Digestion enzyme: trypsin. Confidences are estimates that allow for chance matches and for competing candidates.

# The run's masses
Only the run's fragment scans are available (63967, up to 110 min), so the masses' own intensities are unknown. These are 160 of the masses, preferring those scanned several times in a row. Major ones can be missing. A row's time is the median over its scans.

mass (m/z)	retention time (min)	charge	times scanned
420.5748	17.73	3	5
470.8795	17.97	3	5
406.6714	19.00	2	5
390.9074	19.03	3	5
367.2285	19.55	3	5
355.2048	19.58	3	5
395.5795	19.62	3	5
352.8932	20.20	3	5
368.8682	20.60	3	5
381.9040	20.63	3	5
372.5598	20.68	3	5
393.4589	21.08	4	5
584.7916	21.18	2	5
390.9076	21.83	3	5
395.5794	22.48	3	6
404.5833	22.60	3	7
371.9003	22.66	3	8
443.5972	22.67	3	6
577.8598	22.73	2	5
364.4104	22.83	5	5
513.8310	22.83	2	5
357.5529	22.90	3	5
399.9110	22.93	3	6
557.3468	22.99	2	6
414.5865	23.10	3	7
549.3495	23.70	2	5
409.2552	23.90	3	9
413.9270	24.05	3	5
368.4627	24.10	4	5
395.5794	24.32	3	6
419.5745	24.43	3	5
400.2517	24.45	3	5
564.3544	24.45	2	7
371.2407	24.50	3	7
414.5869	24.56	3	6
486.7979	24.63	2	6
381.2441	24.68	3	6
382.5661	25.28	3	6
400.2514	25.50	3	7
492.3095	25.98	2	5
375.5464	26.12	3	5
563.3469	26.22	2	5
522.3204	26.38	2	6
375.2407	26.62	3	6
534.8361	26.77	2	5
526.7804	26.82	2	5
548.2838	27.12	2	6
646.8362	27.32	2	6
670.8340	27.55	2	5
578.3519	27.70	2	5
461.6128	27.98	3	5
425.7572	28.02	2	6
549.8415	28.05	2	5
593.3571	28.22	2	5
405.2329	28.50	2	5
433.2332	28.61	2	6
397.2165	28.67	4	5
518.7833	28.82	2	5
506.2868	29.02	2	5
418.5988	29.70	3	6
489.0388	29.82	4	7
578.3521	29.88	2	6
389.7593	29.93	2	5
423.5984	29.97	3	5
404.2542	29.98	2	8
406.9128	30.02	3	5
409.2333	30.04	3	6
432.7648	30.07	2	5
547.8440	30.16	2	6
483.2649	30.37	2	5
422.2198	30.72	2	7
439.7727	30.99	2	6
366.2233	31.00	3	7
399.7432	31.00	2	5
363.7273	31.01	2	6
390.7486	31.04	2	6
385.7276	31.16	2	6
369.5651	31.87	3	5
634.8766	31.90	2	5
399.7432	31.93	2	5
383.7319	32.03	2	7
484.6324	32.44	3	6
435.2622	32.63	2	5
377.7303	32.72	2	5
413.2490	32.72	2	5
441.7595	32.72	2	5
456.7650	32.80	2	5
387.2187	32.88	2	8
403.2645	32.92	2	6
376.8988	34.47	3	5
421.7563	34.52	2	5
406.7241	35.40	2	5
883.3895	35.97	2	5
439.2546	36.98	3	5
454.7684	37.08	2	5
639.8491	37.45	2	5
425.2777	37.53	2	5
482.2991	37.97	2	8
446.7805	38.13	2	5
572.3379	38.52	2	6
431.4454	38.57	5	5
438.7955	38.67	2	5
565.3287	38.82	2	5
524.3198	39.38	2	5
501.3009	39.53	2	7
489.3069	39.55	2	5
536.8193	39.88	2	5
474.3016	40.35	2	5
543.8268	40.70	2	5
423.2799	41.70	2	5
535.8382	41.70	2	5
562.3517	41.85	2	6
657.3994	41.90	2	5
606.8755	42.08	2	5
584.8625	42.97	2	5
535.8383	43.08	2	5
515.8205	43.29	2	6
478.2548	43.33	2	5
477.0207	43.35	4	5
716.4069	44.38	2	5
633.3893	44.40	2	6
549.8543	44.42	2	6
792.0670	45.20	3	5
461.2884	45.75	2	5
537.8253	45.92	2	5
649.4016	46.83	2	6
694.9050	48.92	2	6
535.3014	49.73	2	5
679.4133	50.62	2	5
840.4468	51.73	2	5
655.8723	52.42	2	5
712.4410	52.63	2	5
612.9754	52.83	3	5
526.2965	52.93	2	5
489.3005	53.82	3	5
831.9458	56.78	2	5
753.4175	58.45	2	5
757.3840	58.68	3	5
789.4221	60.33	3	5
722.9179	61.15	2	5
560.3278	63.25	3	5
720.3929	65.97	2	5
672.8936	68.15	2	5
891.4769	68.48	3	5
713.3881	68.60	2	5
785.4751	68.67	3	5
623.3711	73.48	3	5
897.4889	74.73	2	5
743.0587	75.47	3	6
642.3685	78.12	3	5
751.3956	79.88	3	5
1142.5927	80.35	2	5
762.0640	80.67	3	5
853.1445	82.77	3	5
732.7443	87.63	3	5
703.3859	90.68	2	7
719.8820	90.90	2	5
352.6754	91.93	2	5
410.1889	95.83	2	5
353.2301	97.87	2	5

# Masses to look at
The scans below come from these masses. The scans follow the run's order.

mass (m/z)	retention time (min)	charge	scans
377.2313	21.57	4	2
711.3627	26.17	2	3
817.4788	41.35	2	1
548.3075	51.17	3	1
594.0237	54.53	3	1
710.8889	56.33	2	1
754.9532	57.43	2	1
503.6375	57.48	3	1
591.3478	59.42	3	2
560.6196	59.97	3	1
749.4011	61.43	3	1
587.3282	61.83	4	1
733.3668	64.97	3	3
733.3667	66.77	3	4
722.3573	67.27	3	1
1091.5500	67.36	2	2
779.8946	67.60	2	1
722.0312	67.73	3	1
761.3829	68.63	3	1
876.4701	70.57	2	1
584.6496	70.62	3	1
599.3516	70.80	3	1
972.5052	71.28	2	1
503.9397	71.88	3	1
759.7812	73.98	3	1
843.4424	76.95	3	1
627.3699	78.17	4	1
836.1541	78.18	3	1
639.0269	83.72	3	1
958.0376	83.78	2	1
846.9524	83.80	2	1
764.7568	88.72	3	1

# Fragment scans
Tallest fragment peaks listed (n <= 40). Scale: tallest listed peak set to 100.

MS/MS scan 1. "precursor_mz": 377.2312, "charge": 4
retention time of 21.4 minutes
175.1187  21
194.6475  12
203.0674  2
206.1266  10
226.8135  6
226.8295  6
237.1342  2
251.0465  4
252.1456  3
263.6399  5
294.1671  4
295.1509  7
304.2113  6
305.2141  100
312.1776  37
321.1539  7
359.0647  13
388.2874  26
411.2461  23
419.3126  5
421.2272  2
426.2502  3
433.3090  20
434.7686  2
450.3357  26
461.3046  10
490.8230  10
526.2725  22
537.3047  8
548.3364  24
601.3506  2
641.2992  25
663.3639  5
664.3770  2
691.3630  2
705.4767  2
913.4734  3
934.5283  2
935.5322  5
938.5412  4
Peak labels: 175.1187 = y1 | 206.1266 = y3 2+ | 237.1342 = internal VH | 263.6399 = y4 2+ | 294.1671 = y2-H2O | 295.1509 = y2-NH3 | 305.2141 = cleaved tag | 312.1776 = y2 | 321.1539 = y5 2+ | 411.2461 = y3 | 433.3090 = b1 | 490.8230 = b3 2+ | 526.2725 = y4 | 537.3047 = y6 2+ | 548.3364 = b4 2+ | 641.2992 = y5 | 663.3639 = internal K[TMTpro]DD
Possible sequences:
#1 [TMTpro]-KK[TMTpro]DDVHR: 80%
#2 K[TMTpro]K[TMTpro]DDVHR: 20%

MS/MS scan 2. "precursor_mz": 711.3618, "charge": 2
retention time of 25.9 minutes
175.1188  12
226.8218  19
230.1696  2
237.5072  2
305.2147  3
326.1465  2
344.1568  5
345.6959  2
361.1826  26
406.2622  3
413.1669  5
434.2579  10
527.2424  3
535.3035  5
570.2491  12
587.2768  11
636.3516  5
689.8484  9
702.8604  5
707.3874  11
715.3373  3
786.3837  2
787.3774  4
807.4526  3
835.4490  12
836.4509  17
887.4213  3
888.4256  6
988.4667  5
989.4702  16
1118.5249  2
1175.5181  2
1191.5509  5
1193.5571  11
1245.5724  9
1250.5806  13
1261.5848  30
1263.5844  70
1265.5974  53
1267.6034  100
Peak labels: 175.1188 = y1 | 305.2147 = cleaved tag | 344.1568 = y3-NH3 | 361.1826 = y3 | 406.2622 = a1 | 413.1669 = internal PEGE | 434.2579 = b1 | 535.3035 = b2 | 570.2491 = y5-NH3 | 587.2768 = y5 | 636.3516 = b3 | 707.3874 = b4 | 715.3373 = y6 | 807.4526 = a5 | 835.4490 = b5 | 887.4213 = y8 | 988.4667 = y9
Possible sequences:
#1 [TMTpro]-ETTAQPEGER: 99%

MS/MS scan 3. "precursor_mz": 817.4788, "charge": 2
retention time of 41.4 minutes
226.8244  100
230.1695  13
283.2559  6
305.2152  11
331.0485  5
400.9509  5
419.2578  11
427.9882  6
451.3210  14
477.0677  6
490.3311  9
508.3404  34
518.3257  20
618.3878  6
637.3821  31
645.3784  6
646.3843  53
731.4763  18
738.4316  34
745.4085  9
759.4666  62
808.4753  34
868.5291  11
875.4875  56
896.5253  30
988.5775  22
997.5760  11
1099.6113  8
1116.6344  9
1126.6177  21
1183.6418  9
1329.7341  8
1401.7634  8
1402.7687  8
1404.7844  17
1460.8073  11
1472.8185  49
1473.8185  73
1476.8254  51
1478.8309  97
Peak labels: 305.2152 = cleaved tag | 419.2578 = b2 | 451.3210 = y1 | 490.3311 = a3 | 508.3404 = y2 | 518.3257 = b3 | 618.3878 = a4 | 637.3821 = y3 | 646.3843 = b4 | 731.4763 = a5 | 738.4316 = y4 | 759.4666 = b5 | 808.4753 = precursor-H2O 2+ | 868.5291 = a6 | 875.4875 = y5 | 896.5253 = b6 | 988.5775 = y6 | 997.5760 = b7 | 1099.6113 = y7-NH3 | 1116.6344 = y7 | 1126.6177 = b8 | 1183.6418 = b9
Possible sequences:
#1 [TMTpro]-GGVQIHTEGK[TMTpro]: 99%

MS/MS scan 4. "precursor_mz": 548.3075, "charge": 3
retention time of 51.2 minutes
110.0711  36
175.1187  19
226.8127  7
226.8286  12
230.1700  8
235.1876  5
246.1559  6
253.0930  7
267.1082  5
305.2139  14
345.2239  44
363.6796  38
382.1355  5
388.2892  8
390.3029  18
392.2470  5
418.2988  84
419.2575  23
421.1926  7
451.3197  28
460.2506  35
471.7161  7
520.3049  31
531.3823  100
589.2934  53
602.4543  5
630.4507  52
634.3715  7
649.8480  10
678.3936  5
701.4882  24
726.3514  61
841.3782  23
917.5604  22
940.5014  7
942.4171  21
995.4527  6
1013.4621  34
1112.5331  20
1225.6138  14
Peak labels: 110.0711 = immonium H | 175.1187 = y1 | 246.1559 = y2 | 253.0930 = internal DH | 267.1082 = internal HE | 305.2139 = cleaved tag | 345.2239 = y3 | 363.6796 = y6 2+ | 382.1355 = internal DHE | 390.3029 = a1 | 418.2988 = b1 | 421.1926 = y7 2+ | 460.2506 = y4 | 471.7161 = y8 2+ | 531.3823 = b2 | 589.2934 = y5 | 602.4543 = a3 | 630.4507 = b3 | 649.8480 = b9 2+ | 701.4882 = b4 | 726.3514 = y6 | 841.3782 = y7 | 917.5604 = b6 | 942.4171 = y8 | 995.4527 = y9-H2O | 1013.4621 = y9 | 1112.5331 = y10 | 1225.6138 = y11
Possible sequences:
#1 [TMTpro]-IIVATDHEDVAR: 99%

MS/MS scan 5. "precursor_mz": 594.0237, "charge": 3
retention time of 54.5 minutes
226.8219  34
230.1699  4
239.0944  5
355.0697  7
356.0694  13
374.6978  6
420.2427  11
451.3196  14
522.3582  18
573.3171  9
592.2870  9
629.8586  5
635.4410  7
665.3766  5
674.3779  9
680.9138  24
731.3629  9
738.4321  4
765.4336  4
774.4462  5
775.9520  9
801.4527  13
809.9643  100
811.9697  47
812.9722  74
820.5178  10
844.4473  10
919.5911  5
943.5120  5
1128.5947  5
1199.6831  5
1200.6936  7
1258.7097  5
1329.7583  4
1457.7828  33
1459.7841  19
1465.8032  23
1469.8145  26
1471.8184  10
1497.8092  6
Peak labels: 374.6978 = b4 2+ | 420.2427 = b1 | 451.3196 = y1 | 522.3582 = y2 | 573.3171 = b8 2+ | 592.2870 = b3 | 629.8586 = b9 2+ | 635.4410 = y3 | 665.3766 = b10 2+ | 680.9138 = y10 2+ | 731.3629 = b4-NH3 | 820.5178 = y5 | 844.4473 = b5-NH3 | 919.5911 = y6 | 943.5120 = b6-NH3 | 1128.5947 = b8-NH3 | 1258.7097 = b9 | 1329.7583 = b10
Possible sequences:
#1 [TMTpro]-DGDRLVGQIAK[TMTpro]: 99%

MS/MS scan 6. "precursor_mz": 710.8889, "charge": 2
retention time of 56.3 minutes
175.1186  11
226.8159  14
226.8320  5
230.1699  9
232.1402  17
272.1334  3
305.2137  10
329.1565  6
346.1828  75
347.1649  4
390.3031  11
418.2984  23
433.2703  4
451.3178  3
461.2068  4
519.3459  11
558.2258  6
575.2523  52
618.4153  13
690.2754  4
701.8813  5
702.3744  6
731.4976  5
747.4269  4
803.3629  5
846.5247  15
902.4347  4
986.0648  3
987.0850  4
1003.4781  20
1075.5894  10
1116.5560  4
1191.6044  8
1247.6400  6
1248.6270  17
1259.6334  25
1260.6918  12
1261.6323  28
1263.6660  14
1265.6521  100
Peak labels: 175.1186 = y1 | 272.1334 = y2-NH3 | 305.2137 = cleaved tag | 329.1565 = y3-NH3 | 346.1828 = y3 | 390.3031 = a1 | 418.2984 = b1 | 461.2068 = y4 | 519.3459 = b2 | 558.2258 = y5-NH3 | 575.2523 = y5 | 618.4153 = b3 | 690.2754 = y6 | 701.8813 = precursor-H2O 2+ | 702.3744 = precursor-NH3 2+ | 731.4976 = b4 | 803.3629 = y7 | 846.5247 = b5 | 902.4347 = y8 | 1003.4781 = y9 | 1075.5894 = b7
Possible sequences:
#1 [TMTpro]-ITVLDNDGNR: 99%

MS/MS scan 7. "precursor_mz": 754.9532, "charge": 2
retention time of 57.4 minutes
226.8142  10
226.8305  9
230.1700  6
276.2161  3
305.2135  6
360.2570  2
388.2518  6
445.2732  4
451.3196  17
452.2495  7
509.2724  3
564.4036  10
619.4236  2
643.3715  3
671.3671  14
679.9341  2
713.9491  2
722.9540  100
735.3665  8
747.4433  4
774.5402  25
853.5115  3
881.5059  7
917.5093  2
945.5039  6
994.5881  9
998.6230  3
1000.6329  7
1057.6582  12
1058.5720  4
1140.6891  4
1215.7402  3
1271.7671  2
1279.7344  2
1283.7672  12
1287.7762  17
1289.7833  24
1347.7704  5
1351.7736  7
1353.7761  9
Peak labels: 305.2135 = cleaved tag | 445.2732 = b2-CH4SO | 451.3196 = y1 | 452.2495 = b1 | 509.2724 = b2 | 564.4036 = y2 | 671.3671 = b4-CH4SO | 722.9540 = precursor-CH4SO 2+ | 735.3665 = b4 | 774.5402 = y4 | 881.5059 = b6-CH4SO | 917.5093 = a6 | 945.5039 = b6 | 994.5881 = b7-CH4SO | 1000.6329 = y6 | 1057.6582 = y7
Possible sequences:
#1 [TMTpro]-M[Oxidation]GPEPIIK[TMTpro]: 99%

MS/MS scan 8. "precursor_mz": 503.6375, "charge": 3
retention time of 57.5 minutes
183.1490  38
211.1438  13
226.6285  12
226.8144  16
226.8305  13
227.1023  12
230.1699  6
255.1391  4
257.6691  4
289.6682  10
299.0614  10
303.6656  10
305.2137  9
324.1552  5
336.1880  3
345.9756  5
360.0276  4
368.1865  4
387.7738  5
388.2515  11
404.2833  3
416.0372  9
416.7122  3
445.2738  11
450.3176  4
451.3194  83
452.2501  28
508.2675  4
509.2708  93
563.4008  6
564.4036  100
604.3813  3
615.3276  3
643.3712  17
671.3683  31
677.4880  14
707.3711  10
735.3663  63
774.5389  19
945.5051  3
The same neutral mass as scan 7, in a different charge state and at about the same time. The peaks in common include that scan's b1, b2, b4, b6, y1, y2 and y4.
Peak labels: 183.1490 = internal PI-CO | 211.1438 = internal PI | 227.1023 = internal PE | 305.2137 = cleaved tag | 324.1552 = internal PEP | 387.7738 = y4 2+ | 445.2738 = b2-CH4SO | 451.3194 = y1 | 452.2501 = b1 | 509.2708 = b2 | 564.4036 = y2 | 671.3683 = b4-CH4SO | 677.4880 = y3 | 707.3711 = a4 | 735.3663 = b4 | 774.5389 = y4 | 945.5051 = b6
Possible sequences:
#1 [TMTpro]-M[Oxidation]GPEPIIK[TMTpro]: 99%

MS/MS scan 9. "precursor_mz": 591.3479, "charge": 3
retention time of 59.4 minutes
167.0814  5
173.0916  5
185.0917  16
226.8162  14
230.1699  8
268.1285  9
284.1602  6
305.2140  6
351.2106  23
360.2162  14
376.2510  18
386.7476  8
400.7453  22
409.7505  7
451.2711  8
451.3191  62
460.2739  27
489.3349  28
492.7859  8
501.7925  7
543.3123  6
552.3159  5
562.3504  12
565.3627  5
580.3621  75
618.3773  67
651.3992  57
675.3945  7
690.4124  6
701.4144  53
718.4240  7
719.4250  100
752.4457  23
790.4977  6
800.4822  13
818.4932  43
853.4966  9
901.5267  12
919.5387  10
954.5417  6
Peak labels: 173.0916 = internal TA | 305.2140 = cleaved tag | 376.2510 = b1 | 451.3191 = y1 | 489.3349 = b2 | 562.3504 = y2-H2O | 580.3621 = y2 | 618.3773 = b3 | 651.3992 = y3 | 701.4144 = b4-H2O | 719.4250 = b4 | 752.4457 = y4 | 790.4977 = a5 | 800.4822 = b5-H2O | 818.4932 = b5 | 853.4966 = y5 | 901.5267 = b6-H2O | 919.5387 = b6 | 954.5417 = y6
Possible sequences:
#1 [TMTpro]-ALETVTTTAEK[TMTpro]: 99%

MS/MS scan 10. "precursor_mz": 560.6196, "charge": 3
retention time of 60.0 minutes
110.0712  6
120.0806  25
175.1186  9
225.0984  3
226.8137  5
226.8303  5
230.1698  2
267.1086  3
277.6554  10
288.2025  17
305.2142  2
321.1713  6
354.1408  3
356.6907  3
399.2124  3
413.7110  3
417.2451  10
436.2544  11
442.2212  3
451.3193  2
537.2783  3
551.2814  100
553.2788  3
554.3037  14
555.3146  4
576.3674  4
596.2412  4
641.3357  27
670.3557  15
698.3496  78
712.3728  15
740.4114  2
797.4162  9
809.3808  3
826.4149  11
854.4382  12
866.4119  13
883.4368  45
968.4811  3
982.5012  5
Peak labels: 110.0712 = immonium H | 120.0806 = immonium F | 175.1186 = y1 | 225.0984 = internal SH | 267.1086 = internal HE | 277.6554 = y4 2+ | 288.2025 = y2 | 305.2142 = cleaved tag | 321.1713 = y5 2+ | 354.1408 = internal SHE | 356.6907 = y6 2+ | 413.7110 = y7 2+ | 417.2451 = y3 | 436.2544 = b1 | 442.2212 = y8 2+ | 537.2783 = y4-NH3 | 551.2814 = b2 | 554.3037 = y4 | 641.3357 = y5 | 670.3557 = a3 | 698.3496 = b3 | 712.3728 = y6 | 797.4162 = b4 | 809.3808 = y7-NH3 | 826.4149 = y7 | 854.4382 = b5 | 866.4119 = y8-NH3 | 883.4368 = y8 | 968.4811 = b6 | 982.5012 = y9
Possible sequences:
#1 [TMTpro]-MDFVGNASHELR: 99%

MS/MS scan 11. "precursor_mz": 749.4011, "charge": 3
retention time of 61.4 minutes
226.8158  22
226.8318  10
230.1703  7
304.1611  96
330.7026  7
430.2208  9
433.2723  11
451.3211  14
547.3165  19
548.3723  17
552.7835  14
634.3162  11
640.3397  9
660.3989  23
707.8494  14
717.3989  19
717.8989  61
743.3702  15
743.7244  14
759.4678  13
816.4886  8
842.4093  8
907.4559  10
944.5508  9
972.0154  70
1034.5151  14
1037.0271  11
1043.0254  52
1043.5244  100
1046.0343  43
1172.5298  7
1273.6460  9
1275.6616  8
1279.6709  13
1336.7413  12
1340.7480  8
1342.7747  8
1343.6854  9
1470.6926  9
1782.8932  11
Peak labels: 304.1611 = y2 | 430.2208 = y7 2+ | 433.2723 = b1 | 547.3165 = b2 | 660.3989 = b3 | 743.7244 = precursor-NH3 3+ | 759.4678 = b4 | 816.4886 = b5 | 842.4093 = y7-NH3 | 907.4559 = y16 2+ | 944.5508 = b6 | 972.0154 = b15 2+ | 1172.5298 = y10-NH3 | 1470.6926 = y13-NH3
Possible sequences:
#1 [TMTpro]-QNLVGQLNSEIGNRDER: 99%

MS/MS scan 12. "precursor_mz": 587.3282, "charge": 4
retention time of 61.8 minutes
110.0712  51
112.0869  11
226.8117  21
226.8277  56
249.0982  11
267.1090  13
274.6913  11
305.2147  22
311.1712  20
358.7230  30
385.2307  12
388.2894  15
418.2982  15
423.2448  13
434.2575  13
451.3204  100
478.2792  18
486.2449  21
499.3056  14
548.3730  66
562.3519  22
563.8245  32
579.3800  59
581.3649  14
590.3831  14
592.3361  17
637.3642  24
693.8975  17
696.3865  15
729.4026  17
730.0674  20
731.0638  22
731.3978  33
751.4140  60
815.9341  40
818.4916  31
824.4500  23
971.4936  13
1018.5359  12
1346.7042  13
Peak labels: 110.0712 = immonium H | 249.0982 = internal EH-H2O | 267.1090 = internal EH | 305.2147 = cleaved tag | 358.7230 = y3 2+ | 423.2448 = y4 2+ | 434.2575 = b1 | 451.3204 = y1 | 499.3056 = b3 2+ | 562.3519 = y2-NH3 | 563.8245 = b4 2+ | 579.3800 = y2 | 637.3642 = b5 2+ | 693.8975 = b6 2+ | 751.4140 = b7 2+ | 815.9341 = b8 2+
Possible sequences:
#1 [TMTpro]-EMK[TMTpro]EFLDEHQK[TMTpro]: 99%

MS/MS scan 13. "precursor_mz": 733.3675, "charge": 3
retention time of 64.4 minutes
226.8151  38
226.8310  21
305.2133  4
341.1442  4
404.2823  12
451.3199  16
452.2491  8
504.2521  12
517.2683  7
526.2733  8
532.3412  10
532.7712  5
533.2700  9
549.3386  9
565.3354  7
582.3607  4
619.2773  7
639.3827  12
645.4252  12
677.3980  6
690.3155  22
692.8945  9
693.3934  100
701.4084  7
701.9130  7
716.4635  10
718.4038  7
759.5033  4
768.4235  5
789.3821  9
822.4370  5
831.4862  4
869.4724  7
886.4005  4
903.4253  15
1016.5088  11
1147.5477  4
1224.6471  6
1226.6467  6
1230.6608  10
Peak labels: 305.2133 = cleaved tag | 452.2491 = b1 | 504.2521 = y5 | 565.3354 = b2 | 619.2773 = y6 | 690.3155 = y7 | 693.3934 = b3 | 789.3821 = y8 | 822.4370 = b4 | 886.4005 = y9-NH3 | 903.4253 = y9 | 1016.5088 = y10 | 1147.5477 = y11
Possible sequences:
#1 [TMTpro]-M[Oxidation]IQEQTMLNVADNSGAR: 99%

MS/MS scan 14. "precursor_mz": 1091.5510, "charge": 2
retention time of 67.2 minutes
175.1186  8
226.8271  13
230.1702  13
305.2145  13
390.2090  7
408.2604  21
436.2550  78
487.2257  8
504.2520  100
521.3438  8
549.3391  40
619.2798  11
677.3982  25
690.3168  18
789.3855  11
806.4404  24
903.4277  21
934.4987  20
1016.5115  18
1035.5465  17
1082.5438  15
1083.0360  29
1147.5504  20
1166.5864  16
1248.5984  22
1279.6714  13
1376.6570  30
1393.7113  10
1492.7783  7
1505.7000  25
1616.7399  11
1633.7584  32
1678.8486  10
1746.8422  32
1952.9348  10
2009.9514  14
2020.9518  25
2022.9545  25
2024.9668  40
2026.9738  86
Against scan 13, this peptide measures about 15.99 Da lighter. Shared peaks include scan 13's y5, y6, y7, y8, y9, y10 and y11. Moved by the same mass: scan 13's b1 to 436.2550, b2 to 549.3391, b3 to 677.3982, b4 to 806.4404.
Peak labels: 175.1186 = y1 | 305.2145 = cleaved tag | 390.2090 = y4 | 408.2604 = a1 | 436.2550 = b1 | 487.2257 = y5-NH3 | 504.2520 = y5 | 521.3438 = a2 | 549.3391 = b2 | 619.2798 = y6 | 677.3982 = b3 | 690.3168 = y7 | 789.3855 = y8 | 806.4404 = b4 | 903.4277 = y9 | 934.4987 = b5 | 1016.5115 = y10 | 1035.5465 = b6 | 1082.5438 = precursor-H2O 2+ | 1083.0360 = precursor-NH3 2+ | 1147.5504 = y11 | 1166.5864 = b7 | 1248.5984 = y12 | 1279.6714 = b8 | 1376.6570 = y13 | 1393.7113 = b9 | 1492.7783 = b10 | 1505.7000 = y14 | 1616.7399 = y15-NH3 | 1633.7584 = y15 | 1678.8486 = b12 | 1746.8422 = y16
Possible sequences:
#1 [TMTpro]-MIQEQTMLNVADNSGAR: 99%

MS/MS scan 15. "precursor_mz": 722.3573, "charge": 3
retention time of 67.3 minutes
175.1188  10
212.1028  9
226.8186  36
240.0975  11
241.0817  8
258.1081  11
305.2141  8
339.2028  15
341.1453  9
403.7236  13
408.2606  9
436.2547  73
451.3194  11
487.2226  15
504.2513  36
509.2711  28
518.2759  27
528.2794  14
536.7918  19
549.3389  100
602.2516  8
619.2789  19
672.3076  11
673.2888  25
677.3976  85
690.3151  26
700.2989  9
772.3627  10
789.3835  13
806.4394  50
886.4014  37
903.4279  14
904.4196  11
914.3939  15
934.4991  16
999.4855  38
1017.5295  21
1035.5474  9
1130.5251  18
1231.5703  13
Against scan 14, this peptide measures about 17.04 Da lighter. The peaks in common include scan 14's b4, b5, b6, y1, y5, y6, y7 and y8. Shifted by that mass: scan 14's y9 to 886.4014, y10 to 999.4855, y11 to 1130.5251, y12 to 1231.5703.
Peak labels: 175.1188 = y1 | 240.0975 = internal QE-H2O | 258.1081 = internal QE | 305.2141 = cleaved tag | 408.2606 = a1 | 436.2547 = b1 | 487.2226 = y5-NH3 | 504.2513 = y5 | 549.3389 = b2 | 602.2516 = y6-NH3 | 619.2789 = y6 | 672.3076 = y7-H2O | 673.2888 = y7-NH3 | 677.3976 = b3 | 690.3151 = y7 | 772.3627 = y8-NH3 | 789.3835 = y8 | 806.4394 = b4 | 886.4014 = y9 | 934.4991 = b5 | 999.4855 = y10 | 1017.5295 = b6-H2O | 1035.5474 = b6 | 1130.5251 = y11 | 1231.5703 = y12
Possible sequences:
#1 [TMTpro]-MIQEQTMLN[Ammonia-loss]VADNSGAR: 70%

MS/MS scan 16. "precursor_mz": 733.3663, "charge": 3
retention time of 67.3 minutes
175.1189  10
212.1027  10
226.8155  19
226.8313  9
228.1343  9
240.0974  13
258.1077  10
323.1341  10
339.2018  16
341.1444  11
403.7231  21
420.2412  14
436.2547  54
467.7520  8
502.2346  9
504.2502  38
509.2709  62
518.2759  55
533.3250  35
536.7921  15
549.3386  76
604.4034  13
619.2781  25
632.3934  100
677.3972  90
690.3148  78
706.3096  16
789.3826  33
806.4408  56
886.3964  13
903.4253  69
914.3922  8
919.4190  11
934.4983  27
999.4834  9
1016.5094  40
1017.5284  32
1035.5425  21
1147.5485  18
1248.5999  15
Same precursor as scan 13, but 3 min later. A modification may sit on another residue here, which would move the fragments between the two sites. Shared peaks include that scan's y5, y6, y7, y8, y9 and y10.
Peak labels: 175.1189 = y1 | 228.1343 = internal LN | 240.0974 = internal QE-H2O | 258.1077 = internal QE | 436.2547 = b1 | 504.2502 = y5 | 549.3386 = b2 | 619.2781 = y6 | 677.3972 = b3 | 690.3148 = y7 | 789.3826 = y8 | 806.4408 = b4 | 886.3964 = y9-NH3 | 903.4253 = y9 | 934.4983 = b5 | 999.4834 = y10-NH3 | 1016.5094 = y10 | 1017.5284 = b6-H2O | 1035.5425 = b6
Possible sequences:
#1 [TMTpro]-MIQEQTM[Oxidation]LNVADNSGAR: 99%

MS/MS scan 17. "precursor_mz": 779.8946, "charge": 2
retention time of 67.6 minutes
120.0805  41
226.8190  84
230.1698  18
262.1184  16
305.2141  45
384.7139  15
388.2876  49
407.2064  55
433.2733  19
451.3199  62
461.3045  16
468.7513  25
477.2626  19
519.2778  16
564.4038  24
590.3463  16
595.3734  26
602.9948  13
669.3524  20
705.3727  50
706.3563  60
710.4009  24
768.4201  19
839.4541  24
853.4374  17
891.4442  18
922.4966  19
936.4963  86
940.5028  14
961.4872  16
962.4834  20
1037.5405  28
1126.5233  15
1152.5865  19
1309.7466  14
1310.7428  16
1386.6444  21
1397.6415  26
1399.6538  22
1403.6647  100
Peak labels: 120.0805 = immonium F | 305.2141 = cleaved tag | 407.2064 = y3 | 433.2733 = b1 | 706.3563 = y6 | 853.4374 = b5 | 1126.5233 = y10 | 1152.5865 = b8
Possible sequences:
#1 [TMTpro]-QAFSDALDMTR: 90%

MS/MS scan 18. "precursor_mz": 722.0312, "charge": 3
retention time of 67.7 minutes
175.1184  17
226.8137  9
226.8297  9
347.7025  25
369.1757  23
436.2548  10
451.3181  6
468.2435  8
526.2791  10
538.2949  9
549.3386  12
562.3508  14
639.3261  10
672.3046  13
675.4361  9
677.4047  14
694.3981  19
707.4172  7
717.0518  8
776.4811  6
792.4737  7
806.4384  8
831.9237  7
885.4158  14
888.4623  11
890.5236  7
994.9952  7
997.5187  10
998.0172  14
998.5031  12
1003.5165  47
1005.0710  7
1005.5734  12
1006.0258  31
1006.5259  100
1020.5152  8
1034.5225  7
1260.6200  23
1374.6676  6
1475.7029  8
Relative to scan 14, this peptide measures about 18.02 Da lighter. The peaks in common include scan 14's b1, b2, b4 and y1. Moved by the same mass: that scan's y7 to 672.3046, y9 to 885.4158, y10 to 998.5031.
Peak labels: 175.1184 = y1 | 436.2548 = b1 | 549.3386 = b2 | 672.3046 = y7 | 806.4384 = b4 | 885.4158 = y9 | 998.5031 = y10
Possible sequences:
#1 [TMTpro]-MIQEQTMLNVAD[Dehydrated]NSGAR: 50%
#2 [TMTpro]-MIQEQTMLNVADNS[Dehydrated]GAR: 35%

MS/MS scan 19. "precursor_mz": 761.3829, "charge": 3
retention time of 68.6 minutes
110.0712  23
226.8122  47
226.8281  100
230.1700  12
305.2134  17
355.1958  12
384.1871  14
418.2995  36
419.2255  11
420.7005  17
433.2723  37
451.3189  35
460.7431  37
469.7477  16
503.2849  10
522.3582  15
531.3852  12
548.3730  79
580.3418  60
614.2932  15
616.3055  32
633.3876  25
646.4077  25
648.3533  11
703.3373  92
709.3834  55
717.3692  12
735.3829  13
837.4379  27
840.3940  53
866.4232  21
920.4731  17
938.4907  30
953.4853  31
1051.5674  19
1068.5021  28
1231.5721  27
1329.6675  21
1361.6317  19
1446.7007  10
Peak labels: 110.0712 = immonium H | 305.2134 = cleaved tag | 384.1871 = y3-NH3 | 420.7005 = y8 2+ | 433.2723 = b2 | 580.3418 = b3 | 616.3055 = y6 | 703.3373 = y7 | 709.3834 = b4 | 837.4379 = b5 | 840.3940 = y8 | 920.4731 = b6-H2O | 938.4907 = b6 | 953.4853 = y9 | 1051.5674 = b7 | 1068.5021 = y10 | 1231.5721 = y11 | 1329.6675 = b9
Possible sequences:
#1 [TMTpro]-GAFEQTLYDLHSGASPER: 99%

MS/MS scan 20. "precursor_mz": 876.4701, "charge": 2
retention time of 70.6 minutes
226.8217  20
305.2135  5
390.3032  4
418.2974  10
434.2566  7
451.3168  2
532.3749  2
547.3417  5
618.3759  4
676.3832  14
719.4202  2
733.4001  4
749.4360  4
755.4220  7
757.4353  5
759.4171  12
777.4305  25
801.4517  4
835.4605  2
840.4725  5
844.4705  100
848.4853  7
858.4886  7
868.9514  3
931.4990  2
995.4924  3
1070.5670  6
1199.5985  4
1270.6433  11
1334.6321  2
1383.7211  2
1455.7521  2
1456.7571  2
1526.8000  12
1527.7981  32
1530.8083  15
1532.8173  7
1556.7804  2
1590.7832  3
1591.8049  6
Peak labels: 305.2135 = cleaved tag | 390.3032 = a1 | 418.2974 = b1 | 618.3759 = b3 | 719.4202 = b4 | 757.4353 = y7 | 840.4725 = y8-CH4SO | 844.4705 = precursor-CH4SO 2+ | 931.4990 = b6-CH4SO | 995.4924 = b6 | 1070.5670 = y10-CH4SO | 1199.5985 = y11-CH4SO | 1270.6433 = y12-CH4SO | 1334.6321 = y12
Possible sequences:
#1 [TMTpro]-IAETEM[Oxidation]PGLMALR: 90%

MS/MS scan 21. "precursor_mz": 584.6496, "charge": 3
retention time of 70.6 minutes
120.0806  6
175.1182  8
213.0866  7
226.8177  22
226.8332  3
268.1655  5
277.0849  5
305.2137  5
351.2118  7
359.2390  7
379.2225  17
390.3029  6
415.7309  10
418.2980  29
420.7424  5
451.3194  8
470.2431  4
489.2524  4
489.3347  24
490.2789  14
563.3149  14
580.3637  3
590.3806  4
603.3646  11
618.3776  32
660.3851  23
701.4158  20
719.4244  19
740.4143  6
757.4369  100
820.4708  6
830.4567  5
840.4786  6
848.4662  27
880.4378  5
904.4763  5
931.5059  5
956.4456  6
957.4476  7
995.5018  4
The same neutral mass as scan 20, at another charge and at about the same time. The peaks in common include scan 20's b1, b3, b4, b6 and y7.
Peak labels: 175.1182 = y1 | 268.1655 = internal PGL | 277.0849 = internal EM[Oxidation] | 305.2137 = cleaved tag | 359.2390 = y3 | 379.2225 = y7 2+ | 390.3029 = a1 | 418.2980 = b1 | 470.2431 = internal PGLMA | 489.3347 = b2 | 490.2789 = y4 | 563.3149 = precursor-CH4SO 3+ | 590.3806 = a3 | 603.3646 = y5 | 618.3776 = b3 | 660.3851 = y6 | 701.4158 = b4-H2O | 719.4244 = b4 | 740.4143 = y7-NH3 | 757.4369 = y7 | 820.4708 = a5 | 830.4567 = b5-H2O | 840.4786 = y8-CH4SO | 848.4662 = b5 | 904.4763 = y8 | 931.5059 = b6-CH4SO | 995.5018 = b6
Possible sequences:
#1 [TMTpro]-IAETEM[Oxidation]PGLMALR: 99%

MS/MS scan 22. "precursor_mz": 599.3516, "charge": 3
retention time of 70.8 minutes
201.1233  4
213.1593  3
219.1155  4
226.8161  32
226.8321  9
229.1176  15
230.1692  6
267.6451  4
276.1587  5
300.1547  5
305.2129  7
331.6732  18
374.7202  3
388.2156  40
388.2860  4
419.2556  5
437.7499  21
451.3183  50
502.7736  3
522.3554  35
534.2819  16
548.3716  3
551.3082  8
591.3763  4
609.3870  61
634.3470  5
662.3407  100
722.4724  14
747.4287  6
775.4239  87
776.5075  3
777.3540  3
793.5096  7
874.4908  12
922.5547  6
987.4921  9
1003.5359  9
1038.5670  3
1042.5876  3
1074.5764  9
Peak labels: 201.1233 = internal LS | 213.1593 = internal IV | 229.1176 = internal VE | 300.1547 = internal VEA | 305.2129 = cleaved tag | 419.2556 = b1 | 451.3183 = y1 | 522.3554 = y2 | 534.2819 = b2 | 591.3763 = y3-H2O | 609.3870 = y3 | 634.3470 = a3 | 662.3407 = b3 | 722.4724 = y4 | 747.4287 = a4 | 775.4239 = b4 | 793.5096 = y5 | 874.4908 = b5 | 922.5547 = y6 | 1003.5359 = b6 | 1074.5764 = b7
Possible sequences:
#1 [TMTpro]-NDQIVEALSAK[TMTpro]: 99%

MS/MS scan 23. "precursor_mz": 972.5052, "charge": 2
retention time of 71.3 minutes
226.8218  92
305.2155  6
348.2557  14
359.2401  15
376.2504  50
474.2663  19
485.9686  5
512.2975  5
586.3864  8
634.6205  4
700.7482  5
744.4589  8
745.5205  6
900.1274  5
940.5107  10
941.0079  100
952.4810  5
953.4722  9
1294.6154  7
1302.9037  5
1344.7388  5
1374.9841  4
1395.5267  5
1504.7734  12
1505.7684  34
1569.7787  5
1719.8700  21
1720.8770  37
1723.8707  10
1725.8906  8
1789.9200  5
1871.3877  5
Peak labels: 305.2155 = cleaved tag | 348.2557 = a1 | 359.2401 = y3 | 376.2504 = b1 | 474.2663 = y4 | 586.3864 = b3 | 744.4589 = b5 | 940.5107 = precursor-CH4SO 2+ | 952.4810 = y8
Possible sequences:
#1 [TMTpro]-APISAM[Oxidation]TSYIDDALR: 90%

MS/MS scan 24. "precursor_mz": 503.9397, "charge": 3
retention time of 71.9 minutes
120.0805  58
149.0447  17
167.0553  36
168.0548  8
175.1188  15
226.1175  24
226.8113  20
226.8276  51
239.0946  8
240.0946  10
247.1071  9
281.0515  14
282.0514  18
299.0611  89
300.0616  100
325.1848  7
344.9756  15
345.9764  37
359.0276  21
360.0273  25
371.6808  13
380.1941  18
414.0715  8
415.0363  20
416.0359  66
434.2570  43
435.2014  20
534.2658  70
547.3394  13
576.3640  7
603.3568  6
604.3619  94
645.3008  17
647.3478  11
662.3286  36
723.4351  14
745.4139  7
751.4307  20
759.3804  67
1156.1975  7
Peak labels: 120.0805 = immonium F | 175.1188 = y1 | 226.1175 = internal PQ | 325.1848 = internal PQV | 371.6808 = y6-NH3 2+ | 380.1941 = y6 2+ | 434.2570 = b1 | 435.2014 = y3 | 534.2658 = y4 | 547.3394 = b2 | 576.3640 = a3 | 604.3619 = b3 | 645.3008 = y5-NH3 | 662.3286 = y5 | 723.4351 = a4 | 751.4307 = b4 | 759.3804 = y6
Possible sequences:
#1 [TMTpro]-EIGFPQVMER: 99%

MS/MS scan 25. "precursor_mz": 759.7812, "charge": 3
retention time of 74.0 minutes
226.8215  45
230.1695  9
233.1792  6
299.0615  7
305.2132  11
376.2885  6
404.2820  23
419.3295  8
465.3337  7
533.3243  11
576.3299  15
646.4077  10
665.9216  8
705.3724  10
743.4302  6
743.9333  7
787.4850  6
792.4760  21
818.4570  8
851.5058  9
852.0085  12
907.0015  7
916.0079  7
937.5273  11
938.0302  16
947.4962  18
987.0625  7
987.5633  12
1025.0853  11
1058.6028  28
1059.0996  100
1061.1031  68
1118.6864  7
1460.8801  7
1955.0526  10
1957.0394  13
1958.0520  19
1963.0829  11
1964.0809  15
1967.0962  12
Peak labels: 305.2132 = cleaved tag | 376.2885 = a1 | 404.2820 = b1 | 576.3299 = b3 | 665.9216 = y9 2+ | 705.3724 = b4 | 818.4570 = b5 | 851.5058 = y12 2+ | 852.0085 = y12 2+ isotope | 937.5273 = y14 2+ | 938.0302 = y14 2+ isotope | 947.4962 = b6
Possible sequences:
#1 [TMTpro]-VGDEIEIIGIRPTQ[Deamidated]K[TMTpro]: 65%

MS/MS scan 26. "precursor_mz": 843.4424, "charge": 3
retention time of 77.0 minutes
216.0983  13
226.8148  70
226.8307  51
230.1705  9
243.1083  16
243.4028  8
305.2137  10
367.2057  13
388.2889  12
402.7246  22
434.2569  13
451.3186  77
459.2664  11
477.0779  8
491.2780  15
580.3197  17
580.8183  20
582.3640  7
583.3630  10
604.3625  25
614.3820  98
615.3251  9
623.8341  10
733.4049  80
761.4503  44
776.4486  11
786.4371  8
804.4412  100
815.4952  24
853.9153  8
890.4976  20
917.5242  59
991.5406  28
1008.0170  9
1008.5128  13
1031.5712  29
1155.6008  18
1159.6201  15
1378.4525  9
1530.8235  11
Peak labels: 216.0983 = internal QS | 243.1083 = internal NQ | 305.2137 = cleaved tag | 434.2569 = b1 | 451.3186 = y1 | 491.2780 = b2 | 604.3625 = b3 | 614.3820 = y2 | 733.4049 = b4 | 761.4503 = y3 | 776.4486 = a5 | 786.4371 = b5-H2O | 804.4412 = b5 | 890.4976 = y4 | 917.5242 = b6 | 991.5406 = y5 | 1031.5712 = b7 | 1159.6201 = b8
Possible sequences:
#1 [TMTpro]-EGLEALNQSQYTEFYK[TMTpro]: 99%

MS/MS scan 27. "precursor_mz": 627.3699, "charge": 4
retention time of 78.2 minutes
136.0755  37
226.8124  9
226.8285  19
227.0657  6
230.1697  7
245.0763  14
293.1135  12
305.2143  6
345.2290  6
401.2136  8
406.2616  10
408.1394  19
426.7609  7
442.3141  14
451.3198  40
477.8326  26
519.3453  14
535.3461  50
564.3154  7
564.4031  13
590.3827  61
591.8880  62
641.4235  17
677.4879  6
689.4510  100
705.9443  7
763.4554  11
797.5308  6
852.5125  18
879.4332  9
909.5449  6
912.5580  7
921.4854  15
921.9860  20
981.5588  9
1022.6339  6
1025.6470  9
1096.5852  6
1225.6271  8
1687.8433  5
Peak labels: 136.0755 = immonium Y | 227.0657 = internal ED-H2O | 245.0763 = internal ED | 293.1135 = internal YE | 305.2143 = cleaved tag | 406.2616 = b1 | 408.1394 = internal YED | 442.3141 = y2 2+ | 451.3198 = y1 | 477.8326 = y3 2+ | 519.3453 = b2 | 535.3461 = y4 2+ | 590.3827 = b3 | 591.8880 = y5 2+ | 641.4235 = y6 2+ | 689.4510 = b4 | 705.9443 = y7 2+ | 763.4554 = y8 2+ | 852.5125 = b5 | 981.5588 = b6 | 1096.5852 = b7 | 1225.6271 = b8
Possible sequences:
#1 [TMTpro]-TLAVYEDEVLDAK[TMTpro]K[TMTpro]: 99%

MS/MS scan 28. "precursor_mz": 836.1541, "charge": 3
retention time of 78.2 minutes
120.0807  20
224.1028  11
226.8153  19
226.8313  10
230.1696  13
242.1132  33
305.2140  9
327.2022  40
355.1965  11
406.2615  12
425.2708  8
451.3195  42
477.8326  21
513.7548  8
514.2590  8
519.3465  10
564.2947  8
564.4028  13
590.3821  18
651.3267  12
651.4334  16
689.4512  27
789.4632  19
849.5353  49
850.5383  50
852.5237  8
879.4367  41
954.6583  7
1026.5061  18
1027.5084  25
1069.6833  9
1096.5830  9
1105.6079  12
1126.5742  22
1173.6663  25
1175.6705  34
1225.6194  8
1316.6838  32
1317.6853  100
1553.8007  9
Same neutral mass as scan 27, at another charge and at about the same time. Recurring here: scan 27's b1, b2, b3, b4, b7, b8, y1 and y3 2+.
Peak labels: 305.2140 = cleaved tag | 406.2615 = b1 | 451.3195 = y1 | 477.8326 = y3 2+ | 519.3465 = b2 | 590.3821 = b3 | 689.4512 = b4 | 954.6583 = y3 | 1069.6833 = y4 | 1096.5830 = b7 | 1225.6194 = b8
Possible sequences:
#1 [TMTpro]-TLAVYEDEVLDAK[TMTpro]K[TMTpro]: 99%
Another precursor seems to contribute: [TMTpro]-DGSSIDFVQSDSLPTSLK[TMTpro] [z=3] - 564.2947 = b3 | 564.4028 = y2 | 651.3267 = b4 | 651.4334 = y3 | 849.5353 = y5 | 879.4367 = b6 | 1026.5061 = b7

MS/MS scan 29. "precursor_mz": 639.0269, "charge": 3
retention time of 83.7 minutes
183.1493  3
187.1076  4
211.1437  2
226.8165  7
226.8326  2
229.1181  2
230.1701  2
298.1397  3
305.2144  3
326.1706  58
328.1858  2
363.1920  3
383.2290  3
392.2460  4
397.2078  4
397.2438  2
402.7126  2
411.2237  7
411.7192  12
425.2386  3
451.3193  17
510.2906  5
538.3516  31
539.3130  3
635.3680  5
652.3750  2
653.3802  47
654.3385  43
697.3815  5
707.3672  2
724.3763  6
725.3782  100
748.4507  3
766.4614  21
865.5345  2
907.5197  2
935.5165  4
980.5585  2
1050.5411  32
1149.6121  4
Peak labels: 183.1493 = internal PL-CO | 211.1437 = internal PL | 229.1181 = internal LD | 305.2144 = cleaved tag | 326.1706 = internal PLD | 328.1858 = internal LDV | 392.2460 = b1 | 397.2078 = internal DAPL | 425.2386 = internal PLDV | 451.3193 = y1 | 538.3516 = y2 | 539.3130 = b2 | 635.3680 = y3-H2O | 653.3802 = y3 | 654.3385 = b3 | 697.3815 = a4 | 707.3672 = b4-H2O | 725.3782 = b4 | 748.4507 = y4-H2O | 766.4614 = y4 | 865.5345 = y5 | 907.5197 = a6 | 935.5165 = b6 | 980.5585 = y6 | 1050.5411 = b7 | 1149.6121 = b8
Possible sequences:
#1 [TMTpro]-SFDAPLDVLDSK[TMTpro]: 99%

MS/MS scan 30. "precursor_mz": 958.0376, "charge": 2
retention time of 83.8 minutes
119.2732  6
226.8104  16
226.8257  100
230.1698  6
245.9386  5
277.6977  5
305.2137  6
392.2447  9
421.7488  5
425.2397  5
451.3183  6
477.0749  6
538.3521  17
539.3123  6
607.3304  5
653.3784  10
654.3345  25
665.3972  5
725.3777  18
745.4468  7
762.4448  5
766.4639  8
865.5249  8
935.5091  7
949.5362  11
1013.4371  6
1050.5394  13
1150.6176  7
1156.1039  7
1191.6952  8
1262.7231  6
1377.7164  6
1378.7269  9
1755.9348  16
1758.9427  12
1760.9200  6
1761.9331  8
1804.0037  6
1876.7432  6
Same neutral mass as scan 29, at another charge and at about the same time. Recurring here: that scan's b4, b6, b7, y1, y2, y3, y4 and y5.
Peak labels: 305.2137 = cleaved tag | 392.2447 = b1 | 425.2397 = internal PLDV | 451.3183 = y1 | 538.3521 = y2 | 539.3123 = b2 | 653.3784 = y3 | 654.3345 = b3 | 725.3777 = b4 | 766.4639 = y4 | 865.5249 = y5 | 935.5091 = b6 | 949.5362 = precursor-NH3 2+ | 1050.5394 = b7 | 1377.7164 = b10 | 1378.7269 = b10 isotope
Possible sequences:
#1 [TMTpro]-SFDAPLDVLDSK[TMTpro]: 99%

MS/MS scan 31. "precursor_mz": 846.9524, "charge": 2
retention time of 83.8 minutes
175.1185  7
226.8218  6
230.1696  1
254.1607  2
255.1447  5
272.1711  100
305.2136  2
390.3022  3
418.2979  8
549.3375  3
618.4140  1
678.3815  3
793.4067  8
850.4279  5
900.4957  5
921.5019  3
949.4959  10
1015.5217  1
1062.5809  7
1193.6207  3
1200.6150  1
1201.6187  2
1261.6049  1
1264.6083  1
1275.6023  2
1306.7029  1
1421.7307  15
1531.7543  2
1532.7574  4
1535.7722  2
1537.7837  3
Peak labels: 175.1185 = y1 | 254.1607 = y2-H2O | 255.1447 = y2-NH3 | 272.1711 = y2 | 305.2136 = cleaved tag | 390.3022 = a1 | 418.2979 = b1 | 549.3375 = b2 | 678.3815 = b3 | 793.4067 = b4 | 850.4279 = b5 | 900.4957 = y8 | 921.5019 = a6 | 949.4959 = b6 | 1015.5217 = y9 | 1062.5809 = b7 | 1193.6207 = b8 | 1275.6023 = y11 | 1306.7029 = b9 | 1421.7307 = b10
Possible sequences:
#1 [TMTpro]-LMEDGVLMIDPR: 99%

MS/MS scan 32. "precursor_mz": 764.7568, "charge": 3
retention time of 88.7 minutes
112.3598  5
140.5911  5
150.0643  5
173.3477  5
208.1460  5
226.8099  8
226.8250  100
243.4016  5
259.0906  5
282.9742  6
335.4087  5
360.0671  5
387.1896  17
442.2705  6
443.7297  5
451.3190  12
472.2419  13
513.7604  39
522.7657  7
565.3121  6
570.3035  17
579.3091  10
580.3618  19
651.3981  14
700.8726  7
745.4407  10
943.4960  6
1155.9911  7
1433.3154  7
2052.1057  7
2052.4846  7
Peak labels: 259.0906 = internal EE | 387.1896 = b4 2+ | 442.2705 = b1 | 443.7297 = b5 2+ | 451.3190 = y1 | 472.2419 = b6 2+ | 513.7604 = b7-H2O 2+ | 522.7657 = b7 2+ | 570.3035 = b8-H2O 2+ | 579.3091 = b8 2+ | 580.3618 = y2 | 651.3981 = y3
Possible sequences:
#1 [TMTpro]-HSEDLGTLLEELAEK[TMTpro]: 99%

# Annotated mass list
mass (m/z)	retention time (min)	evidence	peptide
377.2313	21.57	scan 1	[TMTpro]-KK[TMTpro]DDVHR (site uncertain)
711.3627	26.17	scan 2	[TMTpro]-ETTAQPEGER
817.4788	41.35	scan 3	[TMTpro]-GGVQIHTEGK[TMTpro]
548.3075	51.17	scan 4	[TMTpro]-IIVATDHEDVAR
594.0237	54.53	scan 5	[TMTpro]-DGDRLVGQIAK[TMTpro]
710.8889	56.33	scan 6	[TMTpro]-ITVLDNDGNR
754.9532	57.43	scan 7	[TMTpro]-M[Oxidation]GPEPIIK[TMTpro]
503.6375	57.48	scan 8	[TMTpro]-M[Oxidation]GPEPIIK[TMTpro]
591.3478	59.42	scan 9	[TMTpro]-ALETVTTTAEK[TMTpro]
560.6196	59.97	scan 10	[TMTpro]-MDFVGNASHELR
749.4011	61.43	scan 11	[TMTpro]-QNLVGQLNSEIGNRDER
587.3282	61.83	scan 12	[TMTpro]-EMK[TMTpro]EFLDEHQK[TMTpro]
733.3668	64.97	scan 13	[TMTpro]-M[Oxidation]IQEQTMLNVADNSGAR
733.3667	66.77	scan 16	[TMTpro]-MIQEQTM[Oxidation]LNVADNSGAR
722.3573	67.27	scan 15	[TMTpro]-MIQEQTMLN[Ammonia-loss]VADNSGAR (uncertain)
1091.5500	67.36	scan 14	[TMTpro]-MIQEQTMLNVADNSGAR
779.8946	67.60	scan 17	[TMTpro]-QAFSDALDMTR
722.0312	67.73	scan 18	[TMTpro]-MIQEQTMLNVAD[Dehydrated]NSGAR (site uncertain)
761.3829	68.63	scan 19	[TMTpro]-GAFEQTLYDLHSGASPER
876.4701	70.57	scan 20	[TMTpro]-IAETEM[Oxidation]PGLMALR
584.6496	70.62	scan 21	[TMTpro]-IAETEM[Oxidation]PGLMALR
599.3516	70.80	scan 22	[TMTpro]-NDQIVEALSAK[TMTpro]
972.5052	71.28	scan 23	[TMTpro]-APISAM[Oxidation]TSYIDDALR
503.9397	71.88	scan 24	[TMTpro]-EIGFPQVMER
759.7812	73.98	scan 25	[TMTpro]-VGDEIEIIGIRPTQ[Deamidated]K[TMTpro] (uncertain)
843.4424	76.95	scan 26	[TMTpro]-EGLEALNQSQYTEFYK[TMTpro]
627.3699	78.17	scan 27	[TMTpro]-TLAVYEDEVLDAK[TMTpro]K[TMTpro]
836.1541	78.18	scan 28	[TMTpro]-TLAVYEDEVLDAK[TMTpro]K[TMTpro]
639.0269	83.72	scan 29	[TMTpro]-SFDAPLDVLDSK[TMTpro]
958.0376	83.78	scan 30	[TMTpro]-SFDAPLDVLDSK[TMTpro]
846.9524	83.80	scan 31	[TMTpro]-LMEDGVLMIDPR
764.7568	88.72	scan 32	[TMTpro]-HSEDLGTLLEELAEK[TMTpro]